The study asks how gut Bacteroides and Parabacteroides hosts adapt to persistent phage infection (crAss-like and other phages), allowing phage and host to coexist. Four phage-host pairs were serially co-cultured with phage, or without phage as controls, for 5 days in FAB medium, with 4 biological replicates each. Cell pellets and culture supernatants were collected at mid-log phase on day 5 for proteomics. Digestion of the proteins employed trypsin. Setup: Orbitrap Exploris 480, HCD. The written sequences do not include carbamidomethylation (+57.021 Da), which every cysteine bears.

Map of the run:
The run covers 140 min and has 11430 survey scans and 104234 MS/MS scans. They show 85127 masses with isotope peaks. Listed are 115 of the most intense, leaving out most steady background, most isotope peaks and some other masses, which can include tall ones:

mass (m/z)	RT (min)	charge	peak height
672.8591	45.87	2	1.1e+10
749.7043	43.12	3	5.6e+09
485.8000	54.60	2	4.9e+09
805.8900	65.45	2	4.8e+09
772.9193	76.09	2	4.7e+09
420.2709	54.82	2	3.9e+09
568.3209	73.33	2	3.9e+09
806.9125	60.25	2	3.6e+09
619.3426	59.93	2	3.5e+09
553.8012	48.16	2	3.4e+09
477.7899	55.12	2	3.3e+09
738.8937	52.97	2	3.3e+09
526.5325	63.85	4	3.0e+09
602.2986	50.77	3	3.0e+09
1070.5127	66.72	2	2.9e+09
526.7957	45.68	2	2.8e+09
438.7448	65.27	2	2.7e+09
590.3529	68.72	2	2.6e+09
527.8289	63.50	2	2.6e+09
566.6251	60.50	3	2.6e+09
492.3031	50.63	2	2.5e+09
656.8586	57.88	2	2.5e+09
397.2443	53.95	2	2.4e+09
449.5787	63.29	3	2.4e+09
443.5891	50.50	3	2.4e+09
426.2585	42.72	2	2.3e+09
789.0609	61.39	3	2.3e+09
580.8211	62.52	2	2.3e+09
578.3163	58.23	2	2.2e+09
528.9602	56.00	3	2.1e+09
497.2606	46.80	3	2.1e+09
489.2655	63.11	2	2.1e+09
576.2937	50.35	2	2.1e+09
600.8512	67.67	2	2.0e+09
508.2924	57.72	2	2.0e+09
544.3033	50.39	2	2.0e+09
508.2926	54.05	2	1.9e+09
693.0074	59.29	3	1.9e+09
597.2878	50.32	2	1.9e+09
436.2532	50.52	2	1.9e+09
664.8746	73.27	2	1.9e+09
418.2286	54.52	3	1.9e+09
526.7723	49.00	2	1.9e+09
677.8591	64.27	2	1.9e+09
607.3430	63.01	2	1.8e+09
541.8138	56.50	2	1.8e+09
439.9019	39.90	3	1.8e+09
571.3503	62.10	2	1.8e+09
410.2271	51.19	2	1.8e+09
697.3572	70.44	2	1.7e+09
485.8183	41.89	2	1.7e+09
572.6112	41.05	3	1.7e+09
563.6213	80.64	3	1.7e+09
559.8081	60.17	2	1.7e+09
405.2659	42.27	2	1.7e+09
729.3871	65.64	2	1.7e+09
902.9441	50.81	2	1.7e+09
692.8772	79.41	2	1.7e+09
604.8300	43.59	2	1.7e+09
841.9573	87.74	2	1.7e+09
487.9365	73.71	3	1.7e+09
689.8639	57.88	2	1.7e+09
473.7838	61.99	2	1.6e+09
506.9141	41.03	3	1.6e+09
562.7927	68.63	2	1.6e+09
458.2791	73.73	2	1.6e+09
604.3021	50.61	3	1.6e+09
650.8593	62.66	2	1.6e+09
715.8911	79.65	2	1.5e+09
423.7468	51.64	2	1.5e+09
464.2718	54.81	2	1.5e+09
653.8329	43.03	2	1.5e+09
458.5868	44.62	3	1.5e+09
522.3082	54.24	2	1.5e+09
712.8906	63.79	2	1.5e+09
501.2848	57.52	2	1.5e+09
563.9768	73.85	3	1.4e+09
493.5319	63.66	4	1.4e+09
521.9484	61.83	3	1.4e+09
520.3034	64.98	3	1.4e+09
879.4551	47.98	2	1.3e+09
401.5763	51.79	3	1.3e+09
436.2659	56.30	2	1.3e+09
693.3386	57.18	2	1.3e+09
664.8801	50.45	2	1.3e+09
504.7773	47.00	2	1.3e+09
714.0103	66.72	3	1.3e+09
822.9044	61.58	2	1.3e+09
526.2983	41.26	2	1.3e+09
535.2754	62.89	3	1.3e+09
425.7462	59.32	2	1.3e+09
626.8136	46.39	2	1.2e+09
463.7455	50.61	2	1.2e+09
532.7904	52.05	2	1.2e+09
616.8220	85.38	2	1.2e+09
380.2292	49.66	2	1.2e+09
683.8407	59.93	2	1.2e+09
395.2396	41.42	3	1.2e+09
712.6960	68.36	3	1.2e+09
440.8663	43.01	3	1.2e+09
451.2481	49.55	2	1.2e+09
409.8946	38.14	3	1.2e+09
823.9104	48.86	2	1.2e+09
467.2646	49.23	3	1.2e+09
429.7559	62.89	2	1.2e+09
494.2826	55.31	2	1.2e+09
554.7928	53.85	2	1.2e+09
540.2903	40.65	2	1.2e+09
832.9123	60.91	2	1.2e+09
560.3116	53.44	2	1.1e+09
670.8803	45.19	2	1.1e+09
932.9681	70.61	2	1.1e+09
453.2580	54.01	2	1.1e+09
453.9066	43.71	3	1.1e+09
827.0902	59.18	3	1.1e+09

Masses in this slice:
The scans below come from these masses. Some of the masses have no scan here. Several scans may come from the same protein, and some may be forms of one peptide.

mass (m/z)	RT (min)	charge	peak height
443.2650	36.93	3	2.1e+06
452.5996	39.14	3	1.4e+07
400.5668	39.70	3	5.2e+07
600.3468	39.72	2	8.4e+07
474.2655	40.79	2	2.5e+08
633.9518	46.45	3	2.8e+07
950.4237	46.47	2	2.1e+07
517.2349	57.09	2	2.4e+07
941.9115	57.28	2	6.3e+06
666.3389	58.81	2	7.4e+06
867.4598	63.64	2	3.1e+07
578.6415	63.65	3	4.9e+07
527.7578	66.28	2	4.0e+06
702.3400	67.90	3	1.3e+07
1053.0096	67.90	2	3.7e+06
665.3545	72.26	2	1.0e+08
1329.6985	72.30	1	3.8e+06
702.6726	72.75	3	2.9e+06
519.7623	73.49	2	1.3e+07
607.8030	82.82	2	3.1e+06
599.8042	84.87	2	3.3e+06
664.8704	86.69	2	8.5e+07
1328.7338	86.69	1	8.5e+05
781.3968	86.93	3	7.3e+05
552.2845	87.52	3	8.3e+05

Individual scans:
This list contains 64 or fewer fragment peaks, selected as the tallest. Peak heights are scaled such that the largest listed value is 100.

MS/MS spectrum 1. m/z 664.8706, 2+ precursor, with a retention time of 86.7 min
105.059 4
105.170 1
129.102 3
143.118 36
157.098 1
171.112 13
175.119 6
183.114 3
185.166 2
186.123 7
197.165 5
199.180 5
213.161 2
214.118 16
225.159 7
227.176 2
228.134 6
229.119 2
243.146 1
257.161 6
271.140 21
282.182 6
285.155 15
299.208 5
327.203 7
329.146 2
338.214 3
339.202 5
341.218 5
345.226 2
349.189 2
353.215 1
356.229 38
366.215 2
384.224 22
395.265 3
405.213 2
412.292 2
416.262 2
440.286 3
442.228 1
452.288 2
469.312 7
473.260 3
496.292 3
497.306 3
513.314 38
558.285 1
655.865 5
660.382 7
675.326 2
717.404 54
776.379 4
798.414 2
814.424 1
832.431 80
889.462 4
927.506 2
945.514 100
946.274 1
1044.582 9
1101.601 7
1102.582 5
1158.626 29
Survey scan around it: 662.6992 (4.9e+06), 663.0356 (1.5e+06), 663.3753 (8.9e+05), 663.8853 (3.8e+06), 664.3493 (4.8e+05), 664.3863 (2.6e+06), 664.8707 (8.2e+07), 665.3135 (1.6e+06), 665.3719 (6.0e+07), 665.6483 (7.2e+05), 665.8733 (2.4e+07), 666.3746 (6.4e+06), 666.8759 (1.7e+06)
Interpretation: GIGGVIDGFPAGIR (99%)
Marked peaks:
m/z 175.119: y1
m/z 345.226: y3
m/z 416.262: y4
m/z 513.314: y5
m/z 660.382: y6
m/z 717.404: y7
m/z 832.431: y8
m/z 945.514: y9
m/z 473.260: y9++
m/z 1044.582: y10
m/z 1101.601: y11
m/z 1158.626: y12
m/z 171.112: b2
m/z 228.134: b3
m/z 285.155: b4
m/z 384.224: b5
m/z 497.306: b6
m/z 496.292: y5-NH3
m/z 814.424: y8-H2O
m/z 927.506: y9-H2O
m/z 366.215: b5-H2O
m/z 798.414: b9-H2O
m/z 143.118: a2
m/z 257.161: a4
m/z 356.229: a5
m/z 469.312: a6
m/z 655.865: parent-H2O++
m/z 129.102: int. GV-CO
m/z 157.098: int. GV
m/z 185.166: int. VI-CO
m/z 213.161: int. VI
m/z 214.118: int. GGV
m/z 229.119: int. ID
m/z 327.203: int. IGGV
m/z 339.202: int. PAGI
Probably mixed in: IINVLGSDGKLAE/2 at m/z 664.87, with b2 227.176, b3 341.218, b4 440.286, y8 776.379, y9 889.462

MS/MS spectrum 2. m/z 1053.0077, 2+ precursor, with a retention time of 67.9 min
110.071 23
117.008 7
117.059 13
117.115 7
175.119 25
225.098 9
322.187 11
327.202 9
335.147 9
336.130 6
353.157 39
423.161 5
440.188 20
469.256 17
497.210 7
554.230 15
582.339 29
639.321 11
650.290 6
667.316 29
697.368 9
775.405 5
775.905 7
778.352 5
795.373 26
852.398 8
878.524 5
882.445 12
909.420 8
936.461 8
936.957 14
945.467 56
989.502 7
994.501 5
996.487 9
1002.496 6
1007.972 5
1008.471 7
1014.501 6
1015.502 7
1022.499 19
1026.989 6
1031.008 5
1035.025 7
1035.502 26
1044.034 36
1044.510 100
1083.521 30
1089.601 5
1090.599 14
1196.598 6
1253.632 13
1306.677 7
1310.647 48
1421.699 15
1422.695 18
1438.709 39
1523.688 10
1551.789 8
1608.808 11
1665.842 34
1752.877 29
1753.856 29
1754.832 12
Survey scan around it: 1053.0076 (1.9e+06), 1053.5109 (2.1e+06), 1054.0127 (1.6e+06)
Interpretation: TNHSGGIQGGISNGQDIFFR (99%)
Marked peaks:
m/z 175.119: y1
m/z 322.187: y2
m/z 469.256: y3
m/z 582.339: y4
m/z 697.368: y5
m/z 882.445: y7
m/z 996.487: y8
m/z 1083.521: y9
m/z 1196.598: y10
m/z 1253.632: y11
m/z 1310.647: y12
m/z 1438.709: y13
m/z 1551.789: y14
m/z 1608.808: y15
m/z 1665.842: y16
m/z 1752.877: y17
m/z 945.467: y18++
m/z 1002.496: y19++
m/z 353.157: b3
m/z 440.188: b4
m/z 497.210: b5
m/z 554.230: b6
m/z 667.316: b7
m/z 795.373: b8
m/z 852.398: b9
m/z 909.420: b10
m/z 1022.499: b11
m/z 1523.688: b16
m/z 936.461: y18-H2O++
m/z 936.957: y18-NH3++
m/z 335.147: b3-H2O
m/z 336.130: b3-NH3
m/z 423.161: b4-NH3
m/z 650.290: b7-NH3
m/z 778.352: b8-NH3
m/z 639.321: a7
m/z 994.501: a11
m/z 225.098: int. HS
m/z 110.071: imm(H)

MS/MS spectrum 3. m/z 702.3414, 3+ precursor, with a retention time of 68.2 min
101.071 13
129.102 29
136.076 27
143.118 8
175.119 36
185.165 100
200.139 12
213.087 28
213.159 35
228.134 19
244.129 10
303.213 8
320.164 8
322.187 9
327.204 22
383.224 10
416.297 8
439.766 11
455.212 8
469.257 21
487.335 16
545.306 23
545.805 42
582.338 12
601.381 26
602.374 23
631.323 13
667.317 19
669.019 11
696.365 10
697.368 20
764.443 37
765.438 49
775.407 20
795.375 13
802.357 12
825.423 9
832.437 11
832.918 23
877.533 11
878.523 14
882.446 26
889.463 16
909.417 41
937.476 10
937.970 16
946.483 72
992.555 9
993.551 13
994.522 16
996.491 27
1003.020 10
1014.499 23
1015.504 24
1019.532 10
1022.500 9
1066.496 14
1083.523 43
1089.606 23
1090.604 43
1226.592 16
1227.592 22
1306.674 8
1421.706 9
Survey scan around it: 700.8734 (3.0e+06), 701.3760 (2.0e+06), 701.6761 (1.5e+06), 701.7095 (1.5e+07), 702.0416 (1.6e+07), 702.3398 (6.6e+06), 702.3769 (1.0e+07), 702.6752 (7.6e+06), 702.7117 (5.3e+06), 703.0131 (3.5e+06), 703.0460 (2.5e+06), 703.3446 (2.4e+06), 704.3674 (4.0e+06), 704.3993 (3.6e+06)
Same neutral mass as scan 2, in a different charge state and at about the same time. Recurring here: that scan's y1, y2, y3, y4, y5, y7, y8 and y9.
Interpretation: TNHSGGIQGGISNGQDIFFR (99%)
Marked peaks:
m/z 175.119: y1
m/z 322.187: y2
m/z 469.257: y3
m/z 582.338: y4
m/z 697.368: y5
m/z 825.423: y6
m/z 882.446: y7
m/z 996.491: y8
m/z 1083.523: y9
m/z 667.317: b7
m/z 795.375: b8
m/z 909.417: b10
m/z 455.212: b10++
m/z 1022.500: b11
m/z 1066.496: y9-NH3
m/z 228.134: int. GGI
m/z 101.071: imm(Q)
Probably mixed in: VINLDKDSEPDIYNAIKR/3 at m/z 701.71, with b2 213.159, y2 303.213, b3 327.204, y3 416.297, y4 487.335, y5 601.381, y6 764.443, y8 992.555, y9 1089.606, b11 1226.592

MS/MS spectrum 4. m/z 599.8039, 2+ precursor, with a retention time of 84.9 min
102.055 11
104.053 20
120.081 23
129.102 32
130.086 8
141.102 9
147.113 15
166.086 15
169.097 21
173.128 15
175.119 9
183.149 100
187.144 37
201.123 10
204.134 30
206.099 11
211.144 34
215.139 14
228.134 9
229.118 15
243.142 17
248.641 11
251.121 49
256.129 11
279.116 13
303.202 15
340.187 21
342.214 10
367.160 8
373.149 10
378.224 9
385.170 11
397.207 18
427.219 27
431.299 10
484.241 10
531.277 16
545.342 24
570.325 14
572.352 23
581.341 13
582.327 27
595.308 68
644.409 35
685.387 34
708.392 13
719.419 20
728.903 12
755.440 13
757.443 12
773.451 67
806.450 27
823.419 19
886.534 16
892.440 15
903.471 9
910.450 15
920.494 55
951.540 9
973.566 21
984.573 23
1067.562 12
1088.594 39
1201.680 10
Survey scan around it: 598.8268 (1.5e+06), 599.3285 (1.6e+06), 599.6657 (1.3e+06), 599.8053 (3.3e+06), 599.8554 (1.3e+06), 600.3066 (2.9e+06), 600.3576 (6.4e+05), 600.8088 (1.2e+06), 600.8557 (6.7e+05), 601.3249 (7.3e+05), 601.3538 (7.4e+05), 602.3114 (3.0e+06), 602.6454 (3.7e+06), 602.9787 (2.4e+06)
Interpretation: MFNSFGNILR (99%)
Marked peaks:
m/z 175.119: y1
m/z 572.352: y5
m/z 719.419: y6
m/z 806.450: y7
m/z 920.494: y8
m/z 1067.562: y9
m/z 279.116: b2
m/z 903.471: y8-NH3
m/z 251.121: a2
m/z 104.053: imm(M)
m/z 120.081: imm(F)

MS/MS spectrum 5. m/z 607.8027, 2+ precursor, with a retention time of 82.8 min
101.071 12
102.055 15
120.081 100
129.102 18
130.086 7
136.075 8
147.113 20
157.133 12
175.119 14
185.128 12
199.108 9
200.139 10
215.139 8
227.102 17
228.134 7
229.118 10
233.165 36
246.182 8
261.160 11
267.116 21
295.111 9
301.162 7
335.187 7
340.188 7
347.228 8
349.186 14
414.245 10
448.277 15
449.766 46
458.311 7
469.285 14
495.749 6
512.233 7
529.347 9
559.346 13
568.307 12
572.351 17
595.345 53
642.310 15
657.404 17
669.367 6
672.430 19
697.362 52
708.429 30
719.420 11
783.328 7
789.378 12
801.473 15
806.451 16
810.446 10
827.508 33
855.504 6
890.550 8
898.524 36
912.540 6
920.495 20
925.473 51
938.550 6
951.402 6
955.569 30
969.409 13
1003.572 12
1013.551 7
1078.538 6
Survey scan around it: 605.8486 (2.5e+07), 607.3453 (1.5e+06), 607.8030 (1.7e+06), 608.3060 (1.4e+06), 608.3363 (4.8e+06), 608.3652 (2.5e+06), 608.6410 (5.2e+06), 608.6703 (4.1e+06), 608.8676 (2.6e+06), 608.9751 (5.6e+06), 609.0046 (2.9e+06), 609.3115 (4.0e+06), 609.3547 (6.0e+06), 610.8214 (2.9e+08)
Relative to scan 4, the neutral mass is about 16.00 Da heavier. Shared peaks include that scan's y1, y5, y6, y7 and y8. Moved by the same mass: scan 4's b2 to 295.111.
Interpretation: M[Oxidation]FNSFGNILR (99%)
Marked peaks:
m/z 175.119: y1
m/z 572.351: y5
m/z 719.420: y6
m/z 806.451: y7
m/z 920.495: y8
m/z 295.111: b2
m/z 267.116: a2
m/z 120.081: imm(F)
Probably mixed in: SGRLPGELDPEIVELAK/3 at m/z 608.34, with y1 147.113, b3 301.162, b4 414.245, y5 559.346, y6 672.430, b7 697.362, y7 801.473, b8 810.446, y8 898.524, b9 925.473, y9 1013.551

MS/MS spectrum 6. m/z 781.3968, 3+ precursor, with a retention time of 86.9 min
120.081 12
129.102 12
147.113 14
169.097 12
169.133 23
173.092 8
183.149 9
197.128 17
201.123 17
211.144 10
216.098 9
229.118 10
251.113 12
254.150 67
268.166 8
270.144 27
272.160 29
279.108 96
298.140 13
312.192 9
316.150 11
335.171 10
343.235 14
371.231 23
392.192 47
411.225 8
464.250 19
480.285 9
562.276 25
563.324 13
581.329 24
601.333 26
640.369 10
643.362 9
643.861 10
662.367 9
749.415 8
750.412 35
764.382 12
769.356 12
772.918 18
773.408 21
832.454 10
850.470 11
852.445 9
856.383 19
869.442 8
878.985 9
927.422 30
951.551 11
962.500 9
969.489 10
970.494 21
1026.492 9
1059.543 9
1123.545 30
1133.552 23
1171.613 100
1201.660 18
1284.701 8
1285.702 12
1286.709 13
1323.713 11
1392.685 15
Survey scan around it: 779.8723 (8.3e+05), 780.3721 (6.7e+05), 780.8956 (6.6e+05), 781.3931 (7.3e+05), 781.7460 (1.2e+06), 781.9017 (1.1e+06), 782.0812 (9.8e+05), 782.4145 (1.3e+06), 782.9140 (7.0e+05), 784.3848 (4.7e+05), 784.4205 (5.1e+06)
Interpretation: no peptide assigned

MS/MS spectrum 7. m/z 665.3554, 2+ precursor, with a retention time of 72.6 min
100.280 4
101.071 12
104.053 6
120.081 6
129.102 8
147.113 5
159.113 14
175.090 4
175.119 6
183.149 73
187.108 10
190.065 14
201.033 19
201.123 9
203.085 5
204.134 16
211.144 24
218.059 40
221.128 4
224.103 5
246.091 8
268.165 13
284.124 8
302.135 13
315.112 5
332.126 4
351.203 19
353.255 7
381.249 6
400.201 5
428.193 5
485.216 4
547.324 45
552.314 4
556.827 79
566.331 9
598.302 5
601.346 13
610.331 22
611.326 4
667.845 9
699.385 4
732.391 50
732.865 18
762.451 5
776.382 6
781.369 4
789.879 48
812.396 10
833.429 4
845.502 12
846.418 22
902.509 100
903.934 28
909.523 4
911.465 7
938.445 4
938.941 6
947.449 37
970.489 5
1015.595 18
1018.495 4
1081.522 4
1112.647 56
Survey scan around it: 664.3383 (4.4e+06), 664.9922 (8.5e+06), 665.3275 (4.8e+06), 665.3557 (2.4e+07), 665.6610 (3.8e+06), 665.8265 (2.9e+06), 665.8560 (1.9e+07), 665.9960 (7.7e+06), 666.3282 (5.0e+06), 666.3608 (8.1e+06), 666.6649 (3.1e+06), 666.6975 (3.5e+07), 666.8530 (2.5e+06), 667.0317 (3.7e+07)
Interpretation: GCPIGLGQPVFGK (99%)
Marked peaks:
m/z 147.113: y1
m/z 204.134: y2
m/z 351.203: y3
m/z 547.324: y5
m/z 902.509: y9
m/z 1015.595: y10
m/z 1112.647: y11
m/z 556.827: y11++
m/z 218.059: b2
m/z 315.112: b3
m/z 428.193: b4
m/z 485.216: b5
m/z 598.302: b6
m/z 129.102: y1-H2O
m/z 187.108: y2-NH3
m/z 190.065: a2
m/z 400.201: a4
m/z 183.149: int. PI-CO
m/z 211.144: int. PI
m/z 268.165: int. PIG
m/z 381.249: int. PIGL
m/z 566.331: int. PIGLGQ
m/z 101.071: imm(Q)
m/z 120.081: imm(F)

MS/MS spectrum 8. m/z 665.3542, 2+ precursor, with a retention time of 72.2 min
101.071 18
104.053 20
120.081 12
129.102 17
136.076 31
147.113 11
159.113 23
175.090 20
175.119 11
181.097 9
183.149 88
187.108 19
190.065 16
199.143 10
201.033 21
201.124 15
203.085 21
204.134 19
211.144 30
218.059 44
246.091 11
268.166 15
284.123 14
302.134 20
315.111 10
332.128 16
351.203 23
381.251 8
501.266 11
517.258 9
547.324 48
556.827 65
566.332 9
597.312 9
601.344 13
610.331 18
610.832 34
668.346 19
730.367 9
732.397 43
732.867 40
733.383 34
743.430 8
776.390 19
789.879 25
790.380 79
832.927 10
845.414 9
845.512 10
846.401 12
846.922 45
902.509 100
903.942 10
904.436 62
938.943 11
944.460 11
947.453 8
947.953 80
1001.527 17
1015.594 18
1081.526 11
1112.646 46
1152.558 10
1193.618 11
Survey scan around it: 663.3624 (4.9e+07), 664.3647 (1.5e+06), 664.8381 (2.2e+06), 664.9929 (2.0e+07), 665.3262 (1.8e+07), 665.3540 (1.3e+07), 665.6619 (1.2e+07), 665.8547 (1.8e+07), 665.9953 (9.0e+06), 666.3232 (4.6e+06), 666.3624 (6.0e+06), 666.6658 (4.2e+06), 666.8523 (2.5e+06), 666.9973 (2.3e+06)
The same precursor as scan 7 and at about the same time. The peaks in common include scan 7's y1, y2, y3, y5, y9, y10, y11 and y11++.
Interpretation: GCPIGLGQPVFGK (99%)
Marked peaks:
m/z 147.113: y1
m/z 204.134: y2
m/z 351.203: y3
m/z 547.324: y5
m/z 732.397: y7
m/z 902.509: y9
m/z 1015.594: y10
m/z 1112.646: y11
m/z 556.827: y11++
m/z 218.059: b2
m/z 315.111: b3
m/z 129.102: y1-H2O
m/z 187.108: y2-NH3
m/z 190.065: a2
m/z 268.166: int. PIG
m/z 381.251: int. PIGL
m/z 566.332: int. PIGLGQ
m/z 101.071: imm(Q)
m/z 120.081: imm(F)

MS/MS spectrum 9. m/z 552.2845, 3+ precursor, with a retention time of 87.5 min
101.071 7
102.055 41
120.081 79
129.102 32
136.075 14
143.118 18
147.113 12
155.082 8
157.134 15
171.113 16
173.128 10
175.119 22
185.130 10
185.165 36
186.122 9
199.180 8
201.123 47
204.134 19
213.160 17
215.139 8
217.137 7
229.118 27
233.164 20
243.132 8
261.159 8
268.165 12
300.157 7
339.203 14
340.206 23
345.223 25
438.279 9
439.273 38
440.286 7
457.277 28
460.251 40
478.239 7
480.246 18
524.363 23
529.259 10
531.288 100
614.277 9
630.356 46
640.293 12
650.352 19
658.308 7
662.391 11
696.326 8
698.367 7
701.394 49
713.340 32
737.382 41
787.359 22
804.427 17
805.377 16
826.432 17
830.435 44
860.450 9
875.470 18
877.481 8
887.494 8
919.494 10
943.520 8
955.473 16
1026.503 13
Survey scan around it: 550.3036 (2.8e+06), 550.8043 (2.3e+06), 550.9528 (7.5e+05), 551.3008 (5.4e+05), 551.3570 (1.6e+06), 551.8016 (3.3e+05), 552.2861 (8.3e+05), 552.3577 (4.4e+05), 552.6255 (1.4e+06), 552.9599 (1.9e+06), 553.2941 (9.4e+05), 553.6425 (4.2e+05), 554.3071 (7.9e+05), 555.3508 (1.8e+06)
Interpretation: EGDKVEFLSGIFEGK (99%)
Marked peaks:
m/z 147.113: y1
m/z 204.134: y2
m/z 480.246: y4
m/z 650.352: y6
m/z 737.382: y7
m/z 529.259: b5
m/z 658.308: b6
m/z 805.377: b7
m/z 129.102: y1-H2O
m/z 186.122: y2-H2O
m/z 640.293: b6-H2O
m/z 787.359: b7-H2O
m/z 102.055: a1
m/z 120.081: imm(F)
Probably mixed in: VIGQDEAIEAVADAVR/3 at m/z 552.62, with y1 175.119, b2 213.160, y3 345.223, y4 460.251, y5 531.288, y6 630.356, y7 701.394, b8 826.432, y8 830.435, y9 943.520, b9 955.473, b10 1026.503

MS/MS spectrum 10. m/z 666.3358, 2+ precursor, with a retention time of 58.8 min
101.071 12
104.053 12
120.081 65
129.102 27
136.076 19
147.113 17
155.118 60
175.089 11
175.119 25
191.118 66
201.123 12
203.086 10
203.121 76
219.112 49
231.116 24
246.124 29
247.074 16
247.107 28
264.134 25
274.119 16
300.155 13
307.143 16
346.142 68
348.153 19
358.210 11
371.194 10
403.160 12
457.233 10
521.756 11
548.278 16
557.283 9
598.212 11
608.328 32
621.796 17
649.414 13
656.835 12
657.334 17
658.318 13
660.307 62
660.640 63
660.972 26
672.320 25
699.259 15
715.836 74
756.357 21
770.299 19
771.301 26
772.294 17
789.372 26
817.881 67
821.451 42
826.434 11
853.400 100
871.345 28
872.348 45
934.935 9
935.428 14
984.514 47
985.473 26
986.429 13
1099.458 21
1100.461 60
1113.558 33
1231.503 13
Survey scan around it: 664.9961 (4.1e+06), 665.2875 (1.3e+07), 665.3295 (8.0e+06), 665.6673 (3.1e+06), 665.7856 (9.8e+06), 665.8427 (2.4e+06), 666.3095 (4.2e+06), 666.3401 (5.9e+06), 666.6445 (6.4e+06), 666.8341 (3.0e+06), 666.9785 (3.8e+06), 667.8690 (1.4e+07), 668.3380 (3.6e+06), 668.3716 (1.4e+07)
Interpretation: AFEYGDGFKGLK (90%)
Marked peaks:
m/z 147.113: y1
m/z 821.451: y8
m/z 984.514: y9
m/z 1113.558: y10
m/z 557.283: y10++
m/z 219.112: b2
m/z 348.153: b3
m/z 129.102: y1-H2O
m/z 548.278: y10-H2O++
m/z 191.118: a2
m/z 657.334: parent-H2O++
m/z 120.081: imm(F)
m/z 136.076: imm(Y)
Probably mixed in: VMDLTATCMCK/2 at m/z 665.29, with b2 231.116, y2 307.143, b3 346.142, y4 598.212, y5 699.259, y6 770.299, y7 871.345, y9 1099.458

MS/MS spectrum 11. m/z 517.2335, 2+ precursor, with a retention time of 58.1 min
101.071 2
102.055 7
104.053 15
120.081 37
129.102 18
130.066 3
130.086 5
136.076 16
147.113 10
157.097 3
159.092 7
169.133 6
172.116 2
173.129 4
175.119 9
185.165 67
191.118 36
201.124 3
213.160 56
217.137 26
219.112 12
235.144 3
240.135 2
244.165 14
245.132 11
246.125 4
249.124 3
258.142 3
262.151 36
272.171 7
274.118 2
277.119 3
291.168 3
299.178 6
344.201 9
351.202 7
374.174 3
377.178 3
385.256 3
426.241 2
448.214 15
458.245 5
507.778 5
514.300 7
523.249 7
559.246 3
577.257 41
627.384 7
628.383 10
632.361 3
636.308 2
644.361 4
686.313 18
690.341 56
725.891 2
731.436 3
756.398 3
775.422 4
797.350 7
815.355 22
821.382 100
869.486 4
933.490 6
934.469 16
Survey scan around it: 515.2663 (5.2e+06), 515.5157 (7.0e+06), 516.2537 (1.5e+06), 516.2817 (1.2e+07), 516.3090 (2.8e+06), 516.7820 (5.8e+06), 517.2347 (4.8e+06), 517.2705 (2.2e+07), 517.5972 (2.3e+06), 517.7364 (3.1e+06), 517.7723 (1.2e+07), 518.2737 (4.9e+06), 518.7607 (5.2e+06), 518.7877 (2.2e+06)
Relative to scan 10, this peptide measures about 298.20 Da lighter. Recurring here: that scan's b2 and y1. Shifted by that mass: that scan's y8 to 523.249 (y5 here), y9 to 686.313 (y6 here), y10 to 815.355 (y7 here).
Interpretation: AFEYGDGFK (99%)
Marked peaks:
m/z 147.113: y1
m/z 351.202: y3
m/z 523.249: y5
m/z 686.313: y6
m/z 815.355: y7
m/z 219.112: b2
m/z 129.102: y1-H2O
m/z 130.086: y1-NH3
m/z 448.214: y4-H2O
m/z 797.350: y7-H2O
m/z 191.118: a2
m/z 102.055: imm(E)
m/z 120.081: imm(F)
m/z 136.076: imm(Y)
Probably mixed in: VLMLEADSR/2 at m/z 517.27, with y1 175.119, b2 213.160, y2 262.151, b3 344.201, y3 377.178, y5 577.257, y6 690.341, y7 821.382, y8 934.469

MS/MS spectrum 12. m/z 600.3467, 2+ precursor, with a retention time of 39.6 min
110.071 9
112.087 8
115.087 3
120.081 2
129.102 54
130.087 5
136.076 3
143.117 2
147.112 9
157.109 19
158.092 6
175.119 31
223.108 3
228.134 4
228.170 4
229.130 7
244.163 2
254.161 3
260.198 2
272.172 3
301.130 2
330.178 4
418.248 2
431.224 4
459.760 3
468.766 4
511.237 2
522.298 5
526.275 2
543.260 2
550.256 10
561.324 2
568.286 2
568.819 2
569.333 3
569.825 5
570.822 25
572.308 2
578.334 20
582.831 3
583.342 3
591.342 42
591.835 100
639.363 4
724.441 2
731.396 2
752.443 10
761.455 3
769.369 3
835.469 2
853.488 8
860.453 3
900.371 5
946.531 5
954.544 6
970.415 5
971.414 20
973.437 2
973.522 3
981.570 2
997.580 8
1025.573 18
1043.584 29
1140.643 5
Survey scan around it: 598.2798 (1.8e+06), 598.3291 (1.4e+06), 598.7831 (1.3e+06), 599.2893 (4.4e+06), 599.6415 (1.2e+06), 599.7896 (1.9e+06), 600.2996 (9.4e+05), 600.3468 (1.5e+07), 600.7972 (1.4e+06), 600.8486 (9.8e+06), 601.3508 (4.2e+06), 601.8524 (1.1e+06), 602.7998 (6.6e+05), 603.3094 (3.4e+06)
Interpretation: RPGQSLITTAR (90%); RPGQSILTTAR (10%)
Mass alone cannot separate the I and L versions.
Marked peaks (best match):
m/z 175.119: y1
m/z 761.455: y7
m/z 946.531: y9
m/z 1043.584: y10
m/z 522.298: y10++
m/z 254.161: b2
m/z 526.275: b5
m/z 639.363: b6
m/z 752.443: b7
m/z 853.488: b8
m/z 954.544: b9
m/z 1025.573: b10
m/z 157.109: y1-H2O
m/z 158.092: y1-NH3
m/z 229.130: y2-NH3
m/z 330.178: y3-NH3
m/z 431.224: y4-NH3
m/z 835.469: b8-H2O
m/z 418.248: b8-H2O++
m/z 468.766: b9-H2O++
m/z 997.580: a10
m/z 591.342: parent-H2O++
m/z 591.835: parent-NH3++
m/z 112.087: imm(R-NH3)

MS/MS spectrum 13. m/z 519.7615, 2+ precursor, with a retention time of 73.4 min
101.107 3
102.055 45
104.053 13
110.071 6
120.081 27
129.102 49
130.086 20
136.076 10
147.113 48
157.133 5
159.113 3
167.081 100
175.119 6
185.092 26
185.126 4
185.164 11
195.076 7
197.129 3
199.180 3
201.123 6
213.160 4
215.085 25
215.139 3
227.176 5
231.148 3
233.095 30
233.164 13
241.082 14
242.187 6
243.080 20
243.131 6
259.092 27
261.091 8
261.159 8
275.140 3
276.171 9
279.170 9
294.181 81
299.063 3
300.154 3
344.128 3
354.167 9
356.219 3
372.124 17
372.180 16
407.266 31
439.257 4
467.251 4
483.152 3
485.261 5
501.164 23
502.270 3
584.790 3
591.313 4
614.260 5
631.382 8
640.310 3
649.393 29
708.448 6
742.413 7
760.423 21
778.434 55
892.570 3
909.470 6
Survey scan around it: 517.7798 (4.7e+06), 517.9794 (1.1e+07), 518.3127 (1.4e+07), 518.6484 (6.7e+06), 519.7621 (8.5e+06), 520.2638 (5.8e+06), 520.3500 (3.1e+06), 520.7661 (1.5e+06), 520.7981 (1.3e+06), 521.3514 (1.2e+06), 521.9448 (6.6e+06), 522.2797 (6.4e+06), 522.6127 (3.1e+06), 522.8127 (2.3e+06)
Interpretation: EMEELIFK (99%)
Marked peaks:
m/z 147.113: y1
m/z 294.181: y2
m/z 407.266: y3
m/z 649.393: y5
m/z 778.434: y6
m/z 909.470: y7
m/z 261.091: b2
m/z 129.102: y1-H2O
m/z 130.086: y1-NH3
m/z 276.171: y2-H2O
m/z 631.382: y5-H2O
m/z 760.423: y6-H2O
m/z 243.080: b2-H2O
m/z 372.124: b3-H2O
m/z 501.164: b4-H2O
m/z 102.055: a1
m/z 233.095: a2
m/z 199.180: int. LI-CO
m/z 227.176: int. LI
m/z 233.164: int. IF-CO
m/z 241.082: int. EE-H2O
m/z 259.092: int. EE
m/z 261.159: int. IF
m/z 356.219: int. ELI
m/z 485.261: int. EELI
m/z 101.107: imm(K)
m/z 104.053: imm(M)
m/z 120.081: imm(F)

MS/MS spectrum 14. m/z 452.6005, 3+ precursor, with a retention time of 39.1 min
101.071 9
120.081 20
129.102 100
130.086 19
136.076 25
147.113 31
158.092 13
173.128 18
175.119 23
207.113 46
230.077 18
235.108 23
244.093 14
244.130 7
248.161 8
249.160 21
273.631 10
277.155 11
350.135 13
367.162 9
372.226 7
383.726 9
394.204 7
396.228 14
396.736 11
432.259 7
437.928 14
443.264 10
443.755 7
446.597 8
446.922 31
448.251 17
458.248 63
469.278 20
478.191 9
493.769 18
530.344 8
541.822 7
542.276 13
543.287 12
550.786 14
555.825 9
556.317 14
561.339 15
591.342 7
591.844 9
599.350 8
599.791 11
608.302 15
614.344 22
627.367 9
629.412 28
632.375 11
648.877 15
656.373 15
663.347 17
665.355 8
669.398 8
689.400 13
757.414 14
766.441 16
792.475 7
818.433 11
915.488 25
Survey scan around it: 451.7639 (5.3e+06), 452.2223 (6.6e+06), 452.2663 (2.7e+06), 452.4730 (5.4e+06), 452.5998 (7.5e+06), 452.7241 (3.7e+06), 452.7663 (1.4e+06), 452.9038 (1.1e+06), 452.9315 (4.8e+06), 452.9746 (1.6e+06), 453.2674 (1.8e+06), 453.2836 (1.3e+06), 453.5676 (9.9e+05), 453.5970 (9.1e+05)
Interpretation: RRPGQSLITTAR (80%); RRPGQSILTTAR (10%)
Mass alone cannot separate the I and L versions.
Marked peaks (best match):
m/z 175.119: y1
m/z 448.251: y4
m/z 561.339: y5
m/z 555.825: b10++
m/z 591.342: b11++
m/z 158.092: y1-NH3
m/z 372.226: y7-H2O++
m/z 665.355: b6-NH3
m/z 446.597: parent-H2O+++
m/z 446.922: parent-NH3+++
m/z 101.071: imm(Q)
m/z 591.844: b11++ iso1

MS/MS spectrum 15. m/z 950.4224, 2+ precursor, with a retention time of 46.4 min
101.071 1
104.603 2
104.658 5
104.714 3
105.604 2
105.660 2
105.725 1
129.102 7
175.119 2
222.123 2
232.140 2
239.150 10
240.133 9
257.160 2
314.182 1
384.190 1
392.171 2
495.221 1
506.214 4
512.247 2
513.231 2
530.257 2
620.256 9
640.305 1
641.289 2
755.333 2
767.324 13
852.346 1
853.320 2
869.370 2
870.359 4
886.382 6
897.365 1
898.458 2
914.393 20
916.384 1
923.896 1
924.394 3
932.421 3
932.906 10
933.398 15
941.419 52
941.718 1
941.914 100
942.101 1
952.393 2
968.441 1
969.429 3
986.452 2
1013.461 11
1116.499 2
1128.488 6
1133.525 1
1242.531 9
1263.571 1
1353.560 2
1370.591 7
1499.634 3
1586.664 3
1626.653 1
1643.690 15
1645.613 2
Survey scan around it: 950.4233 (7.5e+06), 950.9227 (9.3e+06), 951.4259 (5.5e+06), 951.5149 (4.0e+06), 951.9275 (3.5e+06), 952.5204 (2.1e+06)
Interpretation: QKGSEQNDVFFNNCGR (99%)
Marked peaks:
m/z 175.119: y1
m/z 232.140: y2
m/z 392.171: y3
m/z 506.214: y4
m/z 620.256: y5
m/z 767.324: y6
m/z 914.393: y7
m/z 1013.461: y8
m/z 1128.488: y9
m/z 1242.531: y10
m/z 1370.591: y11
m/z 1499.634: y12
m/z 1586.664: y13
m/z 1643.690: y14
m/z 257.160: b2
m/z 314.182: b3
m/z 530.257: b5
m/z 986.452: b9
m/z 1133.525: b10
m/z 897.365: y7-NH3
m/z 1353.560: y11-NH3
m/z 1626.653: y14-NH3
m/z 239.150: b2-H2O
m/z 240.133: b2-NH3
m/z 384.190: b4-NH3
m/z 512.247: b5-H2O
m/z 513.231: b5-NH3
m/z 640.305: b6-H2O
m/z 641.289: b6-NH3
m/z 755.333: b7-NH3
m/z 869.370: b8-H2O
m/z 870.359: b8-NH3
m/z 968.441: b9-H2O
m/z 969.429: b9-NH3
m/z 1116.499: b10-NH3
m/z 1263.571: b11-NH3
m/z 101.071: a1
m/z 941.419: parent-H2O++
m/z 941.914: parent-NH3++

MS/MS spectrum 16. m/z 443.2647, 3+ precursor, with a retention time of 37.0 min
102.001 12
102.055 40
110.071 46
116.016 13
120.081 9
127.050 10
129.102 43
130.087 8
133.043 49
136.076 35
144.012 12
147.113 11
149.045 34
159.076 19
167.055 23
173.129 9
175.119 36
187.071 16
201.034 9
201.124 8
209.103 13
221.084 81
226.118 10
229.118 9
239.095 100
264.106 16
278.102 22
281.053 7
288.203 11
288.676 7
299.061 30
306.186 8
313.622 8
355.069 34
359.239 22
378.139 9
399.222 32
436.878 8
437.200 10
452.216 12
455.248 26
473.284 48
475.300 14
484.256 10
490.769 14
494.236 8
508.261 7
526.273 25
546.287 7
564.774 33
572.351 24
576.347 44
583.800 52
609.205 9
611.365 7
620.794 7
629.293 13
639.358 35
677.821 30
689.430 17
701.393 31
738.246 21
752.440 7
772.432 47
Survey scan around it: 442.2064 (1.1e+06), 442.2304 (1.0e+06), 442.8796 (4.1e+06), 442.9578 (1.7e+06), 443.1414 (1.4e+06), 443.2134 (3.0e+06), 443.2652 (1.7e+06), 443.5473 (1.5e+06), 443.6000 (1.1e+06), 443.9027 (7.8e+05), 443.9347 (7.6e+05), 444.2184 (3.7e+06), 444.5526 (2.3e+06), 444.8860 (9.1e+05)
Relative to scan 12, the neutral mass is about 128.09 Da heavier. Shared peaks include scan 12's b5, b6 and b7.
Interpretation: RPGQSLITTARK (80%); RPGQSILTTARK (10%)
Mass alone cannot separate the I and L versions.
Marked peaks (best match):
m/z 147.113: y1
m/z 475.300: y4
m/z 576.347: y5
m/z 288.676: y5++
m/z 689.430: y6
m/z 526.273: b5
m/z 639.358: b6
m/z 752.440: b7
m/z 129.102: y1-H2O
m/z 130.087: y1-NH3
m/z 508.261: b5-H2O
m/z 611.365: a6

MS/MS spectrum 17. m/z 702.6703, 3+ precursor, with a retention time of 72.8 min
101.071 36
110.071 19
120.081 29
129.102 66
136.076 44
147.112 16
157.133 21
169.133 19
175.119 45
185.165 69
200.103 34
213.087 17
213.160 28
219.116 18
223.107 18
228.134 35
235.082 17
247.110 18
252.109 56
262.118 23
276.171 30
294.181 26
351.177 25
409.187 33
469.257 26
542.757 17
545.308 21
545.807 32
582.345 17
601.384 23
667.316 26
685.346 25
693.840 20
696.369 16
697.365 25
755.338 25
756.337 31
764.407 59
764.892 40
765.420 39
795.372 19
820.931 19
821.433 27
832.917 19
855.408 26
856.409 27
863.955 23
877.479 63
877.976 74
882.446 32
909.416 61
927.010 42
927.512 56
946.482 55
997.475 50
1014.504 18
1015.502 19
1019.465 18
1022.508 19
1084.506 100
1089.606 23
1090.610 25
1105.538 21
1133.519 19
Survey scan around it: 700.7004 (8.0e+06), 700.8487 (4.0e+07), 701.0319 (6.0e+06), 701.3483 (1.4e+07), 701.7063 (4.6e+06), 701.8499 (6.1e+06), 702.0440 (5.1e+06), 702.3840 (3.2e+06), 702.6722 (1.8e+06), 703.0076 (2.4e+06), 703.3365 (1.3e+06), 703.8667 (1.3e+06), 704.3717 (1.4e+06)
Relative to scan 3, the neutral mass is about 0.99 Da heavier. Recurring here: that scan's b8, b10, b11, y1, y3, y4, y5 and y7. Moved by the same mass: scan 3's y8 to 997.475, y9 to 1084.506.
Interpretation: TNHSGGIQGGISN[Deamidated]GQDIFFR (99%)
Marked peaks:
m/z 175.119: y1
m/z 469.257: y3
m/z 582.345: y4
m/z 697.365: y5
m/z 882.446: y7
m/z 997.475: y8
m/z 1084.506: y9
m/z 542.757: y9++
m/z 667.316: b7
m/z 795.372: b8
m/z 909.416: b10
m/z 1022.508: b11
m/z 228.134: int. GGI
m/z 101.071: imm(Q)
m/z 110.071: imm(H)
m/z 120.081: imm(F)

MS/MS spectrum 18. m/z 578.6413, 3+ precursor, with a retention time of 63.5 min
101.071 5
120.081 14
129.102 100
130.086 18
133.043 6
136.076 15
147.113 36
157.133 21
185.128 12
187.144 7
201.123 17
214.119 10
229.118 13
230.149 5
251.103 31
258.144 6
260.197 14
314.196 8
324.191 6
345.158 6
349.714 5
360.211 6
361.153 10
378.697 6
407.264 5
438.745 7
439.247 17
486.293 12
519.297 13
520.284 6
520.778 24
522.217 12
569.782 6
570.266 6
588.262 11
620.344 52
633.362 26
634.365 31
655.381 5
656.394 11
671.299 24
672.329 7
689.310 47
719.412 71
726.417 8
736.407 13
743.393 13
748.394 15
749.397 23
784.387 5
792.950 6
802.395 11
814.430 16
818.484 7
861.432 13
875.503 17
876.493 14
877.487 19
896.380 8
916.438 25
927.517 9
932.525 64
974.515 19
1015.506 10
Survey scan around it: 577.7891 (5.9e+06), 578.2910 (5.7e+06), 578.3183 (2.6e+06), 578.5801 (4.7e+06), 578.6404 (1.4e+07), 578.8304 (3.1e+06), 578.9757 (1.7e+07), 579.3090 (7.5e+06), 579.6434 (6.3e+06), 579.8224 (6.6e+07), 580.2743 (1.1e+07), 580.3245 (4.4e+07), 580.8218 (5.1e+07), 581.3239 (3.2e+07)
Interpretation: TKGEGDTIGGVVTCVIK (99%)
Marked peaks:
m/z 147.113: y1
m/z 260.197: y2
m/z 519.297: y4
m/z 620.344: y5
m/z 719.412: y6
m/z 360.211: y6++
m/z 818.484: y7
m/z 875.503: y8
m/z 932.525: y9
m/z 230.149: b2
m/z 588.262: b6
m/z 689.310: b7
m/z 345.158: b7++
m/z 802.395: b8
m/z 916.438: b10
m/z 1015.506: b11
m/z 129.102: y1-H2O
m/z 130.086: y1-NH3
m/z 671.299: b7-H2O
m/z 784.387: b8-H2O
m/z 201.123: int. VT
m/z 214.119: int. GGV
m/z 361.153: int. VTC
m/z 133.043: imm(C(cam))

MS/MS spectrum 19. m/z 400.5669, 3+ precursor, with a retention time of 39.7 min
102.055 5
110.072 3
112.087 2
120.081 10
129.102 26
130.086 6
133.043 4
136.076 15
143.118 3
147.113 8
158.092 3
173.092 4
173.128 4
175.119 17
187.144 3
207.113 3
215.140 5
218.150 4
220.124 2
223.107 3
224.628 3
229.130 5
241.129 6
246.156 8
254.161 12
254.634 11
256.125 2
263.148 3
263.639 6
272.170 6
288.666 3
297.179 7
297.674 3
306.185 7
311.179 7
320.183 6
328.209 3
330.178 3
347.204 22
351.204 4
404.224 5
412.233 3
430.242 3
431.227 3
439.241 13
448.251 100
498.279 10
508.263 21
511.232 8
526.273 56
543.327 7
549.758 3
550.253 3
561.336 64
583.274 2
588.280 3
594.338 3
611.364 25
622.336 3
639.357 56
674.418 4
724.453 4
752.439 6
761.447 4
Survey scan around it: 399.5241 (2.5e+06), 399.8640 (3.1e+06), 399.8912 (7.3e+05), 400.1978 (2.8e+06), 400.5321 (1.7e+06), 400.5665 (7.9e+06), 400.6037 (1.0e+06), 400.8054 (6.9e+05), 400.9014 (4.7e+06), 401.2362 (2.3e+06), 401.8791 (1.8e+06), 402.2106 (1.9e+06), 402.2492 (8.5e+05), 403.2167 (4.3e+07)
The same neutral mass as scan 12, in a different charge state and at about the same time. Recurring here: that scan's b2, b5, b6, b7, y1 and y7.
Interpretation: RPGQSLITTAR (90%); RPGQSILTTAR (10%)
Mass alone cannot separate the I and L versions.
Marked peaks (best match):
m/z 175.119: y1
m/z 246.156: y2
m/z 347.204: y3
m/z 448.251: y4
m/z 224.628: y4++
m/z 561.336: y5
m/z 674.418: y6
m/z 761.447: y7
m/z 254.161: b2
m/z 311.179: b3
m/z 439.241: b4
m/z 220.124: b4++
m/z 526.273: b5
m/z 263.639: b5++
m/z 639.357: b6
m/z 320.183: b6++
m/z 752.439: b7
m/z 158.092: y1-NH3
m/z 229.130: y2-NH3
m/z 330.178: y3-NH3
m/z 430.242: y4-H2O
m/z 431.227: y4-NH3
m/z 543.327: y5-H2O
m/z 508.263: b5-H2O
m/z 254.634: b5-H2O++
m/z 622.336: b6-NH3
m/z 498.279: a5
m/z 611.364: a6
m/z 173.092: int. TA
m/z 187.144: int. IT-CO
m/z 215.140: int. IT
m/z 112.087: imm(R-NH3)

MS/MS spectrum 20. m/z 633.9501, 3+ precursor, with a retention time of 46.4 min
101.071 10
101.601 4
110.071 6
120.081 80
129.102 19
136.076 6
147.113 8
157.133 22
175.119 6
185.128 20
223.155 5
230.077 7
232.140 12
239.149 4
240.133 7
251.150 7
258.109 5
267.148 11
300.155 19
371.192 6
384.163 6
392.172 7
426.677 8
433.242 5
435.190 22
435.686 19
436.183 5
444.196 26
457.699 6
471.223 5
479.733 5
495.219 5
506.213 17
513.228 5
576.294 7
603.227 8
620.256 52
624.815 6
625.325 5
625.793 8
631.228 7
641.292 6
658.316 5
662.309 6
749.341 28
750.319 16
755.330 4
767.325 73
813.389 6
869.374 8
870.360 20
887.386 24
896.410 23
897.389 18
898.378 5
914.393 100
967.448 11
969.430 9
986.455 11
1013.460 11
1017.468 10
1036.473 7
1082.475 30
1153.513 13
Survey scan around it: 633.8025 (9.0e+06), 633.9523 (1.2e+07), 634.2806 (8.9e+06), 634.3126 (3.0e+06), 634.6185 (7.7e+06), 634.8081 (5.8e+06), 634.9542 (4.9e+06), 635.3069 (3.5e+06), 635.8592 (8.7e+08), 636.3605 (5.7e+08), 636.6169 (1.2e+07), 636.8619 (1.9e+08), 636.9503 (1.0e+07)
Same neutral mass as scan 15, at another charge and at about the same time. Shared peaks include scan 15's y1, y2, y3, y4, y5, y6, y7 and y8.
Interpretation: QKGSEQNDVFFNNCGR (99%)
Marked peaks:
m/z 175.119: y1
m/z 232.140: y2
m/z 392.172: y3
m/z 506.213: y4
m/z 620.256: y5
m/z 767.325: y6
m/z 384.163: y6++
m/z 914.393: y7
m/z 457.699: y7++
m/z 1013.460: y8
m/z 750.319: y12++
m/z 658.316: b6
m/z 887.386: b8
m/z 444.196: b8++
m/z 986.455: b9
m/z 603.227: y5-NH3
m/z 239.149: b2-H2O
m/z 240.133: b2-NH3
m/z 120.081: b2-H2O++
m/z 513.228: b5-NH3
m/z 641.292: b6-NH3
m/z 755.330: b7-NH3
m/z 869.374: b8-H2O
m/z 870.360: b8-NH3
m/z 435.190: b8-H2O++
m/z 435.686: b8-NH3++
m/z 969.430: b9-NH3
m/z 101.071: a1
m/z 230.077: int. ND
m/z 258.109: int. EQ
Probably mixed in: IADAFSNDANTK/2 at m/z 633.80, with y1 147.113, b2 185.128, b3 300.155, b4 371.192, y4 433.242, y6 662.309, y7 749.341, y8 896.410, y9 967.448, y10 1082.475, y11 1153.513

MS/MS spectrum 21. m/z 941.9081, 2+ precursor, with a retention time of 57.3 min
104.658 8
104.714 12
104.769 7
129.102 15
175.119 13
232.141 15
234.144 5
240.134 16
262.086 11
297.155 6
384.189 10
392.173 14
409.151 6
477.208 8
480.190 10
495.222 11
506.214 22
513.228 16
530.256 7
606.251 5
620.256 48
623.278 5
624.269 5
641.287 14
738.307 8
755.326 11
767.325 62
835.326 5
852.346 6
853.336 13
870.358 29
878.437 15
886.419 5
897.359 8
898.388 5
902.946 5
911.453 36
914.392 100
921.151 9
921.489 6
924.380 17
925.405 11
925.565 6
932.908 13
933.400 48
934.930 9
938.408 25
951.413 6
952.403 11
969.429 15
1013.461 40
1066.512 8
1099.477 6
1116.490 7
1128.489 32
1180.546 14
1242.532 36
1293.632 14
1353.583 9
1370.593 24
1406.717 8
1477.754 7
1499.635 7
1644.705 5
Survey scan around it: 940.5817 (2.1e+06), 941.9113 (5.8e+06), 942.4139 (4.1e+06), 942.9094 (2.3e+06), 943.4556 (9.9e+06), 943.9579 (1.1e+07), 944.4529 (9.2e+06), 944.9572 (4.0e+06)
Compared with scan 20, the neutral mass is about 17.03 Da lighter. The peaks in common include scan 20's y1, y2, y3, y4, y5, y6, y7 and y8. Moved by the same mass: scan 20's b6 to 641.287, b8 to 870.358, b9 to 969.429.
Interpretation: [Gln->pyro-Glu]-QKGSEQNDVFFNNCGR (99%)
Marked peaks:
m/z 175.119: y1
m/z 232.141: y2
m/z 392.173: y3
m/z 506.214: y4
m/z 620.256: y5
m/z 767.325: y6
m/z 914.392: y7
m/z 1013.461: y8
m/z 1128.489: y9
m/z 1242.532: y10
m/z 1370.593: y11
m/z 1499.635: y12
m/z 240.134: b2
m/z 297.155: b3
m/z 384.189: b4
m/z 513.228: b5
m/z 641.287: b6
m/z 755.326: b7
m/z 870.358: b8
m/z 969.429: b9
m/z 1116.490: b10
m/z 897.359: y7-NH3
m/z 495.222: b5-H2O
m/z 623.278: b6-H2O
m/z 738.307: b7-NH3
m/z 852.346: b8-H2O
m/z 853.336: b8-NH3
m/z 951.413: b9-H2O
m/z 952.403: b9-NH3
m/z 1099.477: b10-NH3
m/z 932.908: parent-H2O++
m/z 933.400: parent-NH3++

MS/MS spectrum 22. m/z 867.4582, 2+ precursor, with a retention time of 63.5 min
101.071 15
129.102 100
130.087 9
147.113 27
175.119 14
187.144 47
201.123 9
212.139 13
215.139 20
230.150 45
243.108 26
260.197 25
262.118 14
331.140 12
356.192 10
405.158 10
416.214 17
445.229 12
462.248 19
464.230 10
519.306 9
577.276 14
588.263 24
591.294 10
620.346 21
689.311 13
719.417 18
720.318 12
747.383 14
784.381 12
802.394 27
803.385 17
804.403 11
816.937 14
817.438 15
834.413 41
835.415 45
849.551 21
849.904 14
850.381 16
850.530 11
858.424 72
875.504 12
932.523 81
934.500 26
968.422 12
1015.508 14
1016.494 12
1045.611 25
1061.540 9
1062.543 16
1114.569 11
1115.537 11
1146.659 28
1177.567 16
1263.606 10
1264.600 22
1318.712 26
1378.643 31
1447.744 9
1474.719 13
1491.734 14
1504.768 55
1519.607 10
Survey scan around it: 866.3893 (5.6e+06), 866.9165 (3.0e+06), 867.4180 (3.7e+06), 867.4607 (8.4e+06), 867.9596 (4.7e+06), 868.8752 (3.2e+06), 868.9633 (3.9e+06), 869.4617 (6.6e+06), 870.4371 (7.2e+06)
The same neutral mass as scan 18, at another charge and at about the same time. Recurring here: that scan's b8, b11, y1, y2, y5, y6, y8 and y9.
Interpretation: TKGEGDTIGGVVTCVIK (99%)
Marked peaks:
m/z 147.113: y1
m/z 260.197: y2
m/z 620.346: y5
m/z 719.417: y6
m/z 875.504: y8
m/z 932.523: y9
m/z 1045.611: y10
m/z 1146.659: y11
m/z 1318.712: y13
m/z 1447.744: y14
m/z 1504.768: y15
m/z 816.937: y16++
m/z 230.150: b2
m/z 416.214: b4
m/z 588.263: b6
m/z 689.311: b7
m/z 802.394: b8
m/z 1015.508: b11
m/z 1114.569: b12
m/z 1474.719: b15
m/z 129.102: y1-H2O
m/z 130.087: y1-NH3
m/z 212.139: b2-H2O
m/z 784.381: b8-H2O
m/z 817.438: y16++ iso1

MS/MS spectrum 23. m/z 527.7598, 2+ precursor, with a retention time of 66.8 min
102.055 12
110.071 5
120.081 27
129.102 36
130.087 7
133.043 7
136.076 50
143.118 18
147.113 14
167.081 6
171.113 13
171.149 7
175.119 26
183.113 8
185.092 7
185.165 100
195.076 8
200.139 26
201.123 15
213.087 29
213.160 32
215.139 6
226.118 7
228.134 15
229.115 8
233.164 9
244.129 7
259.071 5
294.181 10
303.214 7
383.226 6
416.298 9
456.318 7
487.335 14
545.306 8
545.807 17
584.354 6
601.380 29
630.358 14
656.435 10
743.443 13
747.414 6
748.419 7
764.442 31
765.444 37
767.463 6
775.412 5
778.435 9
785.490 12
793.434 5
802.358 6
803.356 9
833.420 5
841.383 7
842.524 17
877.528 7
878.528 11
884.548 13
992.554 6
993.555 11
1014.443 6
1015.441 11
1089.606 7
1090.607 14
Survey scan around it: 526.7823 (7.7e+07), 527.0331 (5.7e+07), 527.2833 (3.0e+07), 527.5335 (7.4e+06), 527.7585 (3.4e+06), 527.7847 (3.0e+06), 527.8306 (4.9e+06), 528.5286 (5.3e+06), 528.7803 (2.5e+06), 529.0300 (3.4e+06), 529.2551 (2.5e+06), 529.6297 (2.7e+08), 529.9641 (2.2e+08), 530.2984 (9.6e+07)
Against scan 13, this peptide measures about 16.00 Da heavier. Recurring here: scan 13's y1, y2 and y6.
Interpretation: EM[Oxidation]EELIFK (90%)
Marked peaks:
m/z 147.113: y1
m/z 294.181: y2
m/z 778.435: y6
m/z 129.102: y1-H2O
m/z 130.087: y1-NH3
m/z 213.087: b2-CH4SO
m/z 259.071: b2-H2O
m/z 102.055: a1
m/z 120.081: imm(F)
Probably mixed in: VINLDKDSEPDIYNAIKR/4 at m/z 526.53, with y1 175.119, b2 213.160, y2 303.214, y3 416.298, y4 487.335, y5 601.380, y6 764.442, y7 877.528, y8 992.554, y9 1089.606

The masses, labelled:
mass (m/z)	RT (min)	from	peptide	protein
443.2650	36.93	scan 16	RPGQSLITTARK (I or L uncertain)	aroC
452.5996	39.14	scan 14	RRPGQSLITTAR (I or L uncertain)	aroC
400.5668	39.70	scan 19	RPGQSLITTAR	aroC
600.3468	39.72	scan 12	RPGQSLITTAR	aroC
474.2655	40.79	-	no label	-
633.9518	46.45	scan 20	QKGSEQNDVFFNNCGR	aroC
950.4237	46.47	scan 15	QKGSEQNDVFFNNCGR	aroC
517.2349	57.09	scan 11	AFEYGDGFK	aroC
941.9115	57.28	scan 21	[Gln->pyro-Glu]-QKGSEQNDVFFNNCGR	aroC
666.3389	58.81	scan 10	AFEYGDGFKGLK	aroC
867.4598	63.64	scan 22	TKGEGDTIGGVVTCVIK	aroC
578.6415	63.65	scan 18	TKGEGDTIGGVVTCVIK	aroC
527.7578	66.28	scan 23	EM[Oxidation]EELIFK	aroC
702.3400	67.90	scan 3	TNHSGGIQGGISNGQDIFFR	aroC
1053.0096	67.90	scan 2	TNHSGGIQGGISNGQDIFFR	aroC
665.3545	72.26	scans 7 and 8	GCPIGLGQPVFGK	aroC
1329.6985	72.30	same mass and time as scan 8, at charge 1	GCPIGLGQPVFGK	aroC
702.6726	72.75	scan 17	TNHSGGIQGGISN[Deamidated]GQDIFFR	aroC
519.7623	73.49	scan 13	EMEELIFK	aroC
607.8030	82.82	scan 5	M[Oxidation]FNSFGNILR	aroC
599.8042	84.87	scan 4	MFNSFGNILR	aroC
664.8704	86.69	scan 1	GIGGVIDGFPAGIR	aroC
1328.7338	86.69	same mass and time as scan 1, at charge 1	GIGGVIDGFPAGIR	aroC
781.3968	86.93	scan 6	no label	-
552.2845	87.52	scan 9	EGDKVEFLSGIFEGK	aroC

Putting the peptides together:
- Scans 1, 2, 3, 4, 5, 7, 8, 9, 10, 11, 12, 13, 14, 15, 16, 17, 18, 19, 20, 21, 22 and 23: 13 peptides of Chorismate synthase (aroC, A0A6N2RBV6, Bacteroides intestinalis). These scans cover residues 1-10, 21-34, 47-74, 190-227, 244-271 and 276-295 of its 358 residues.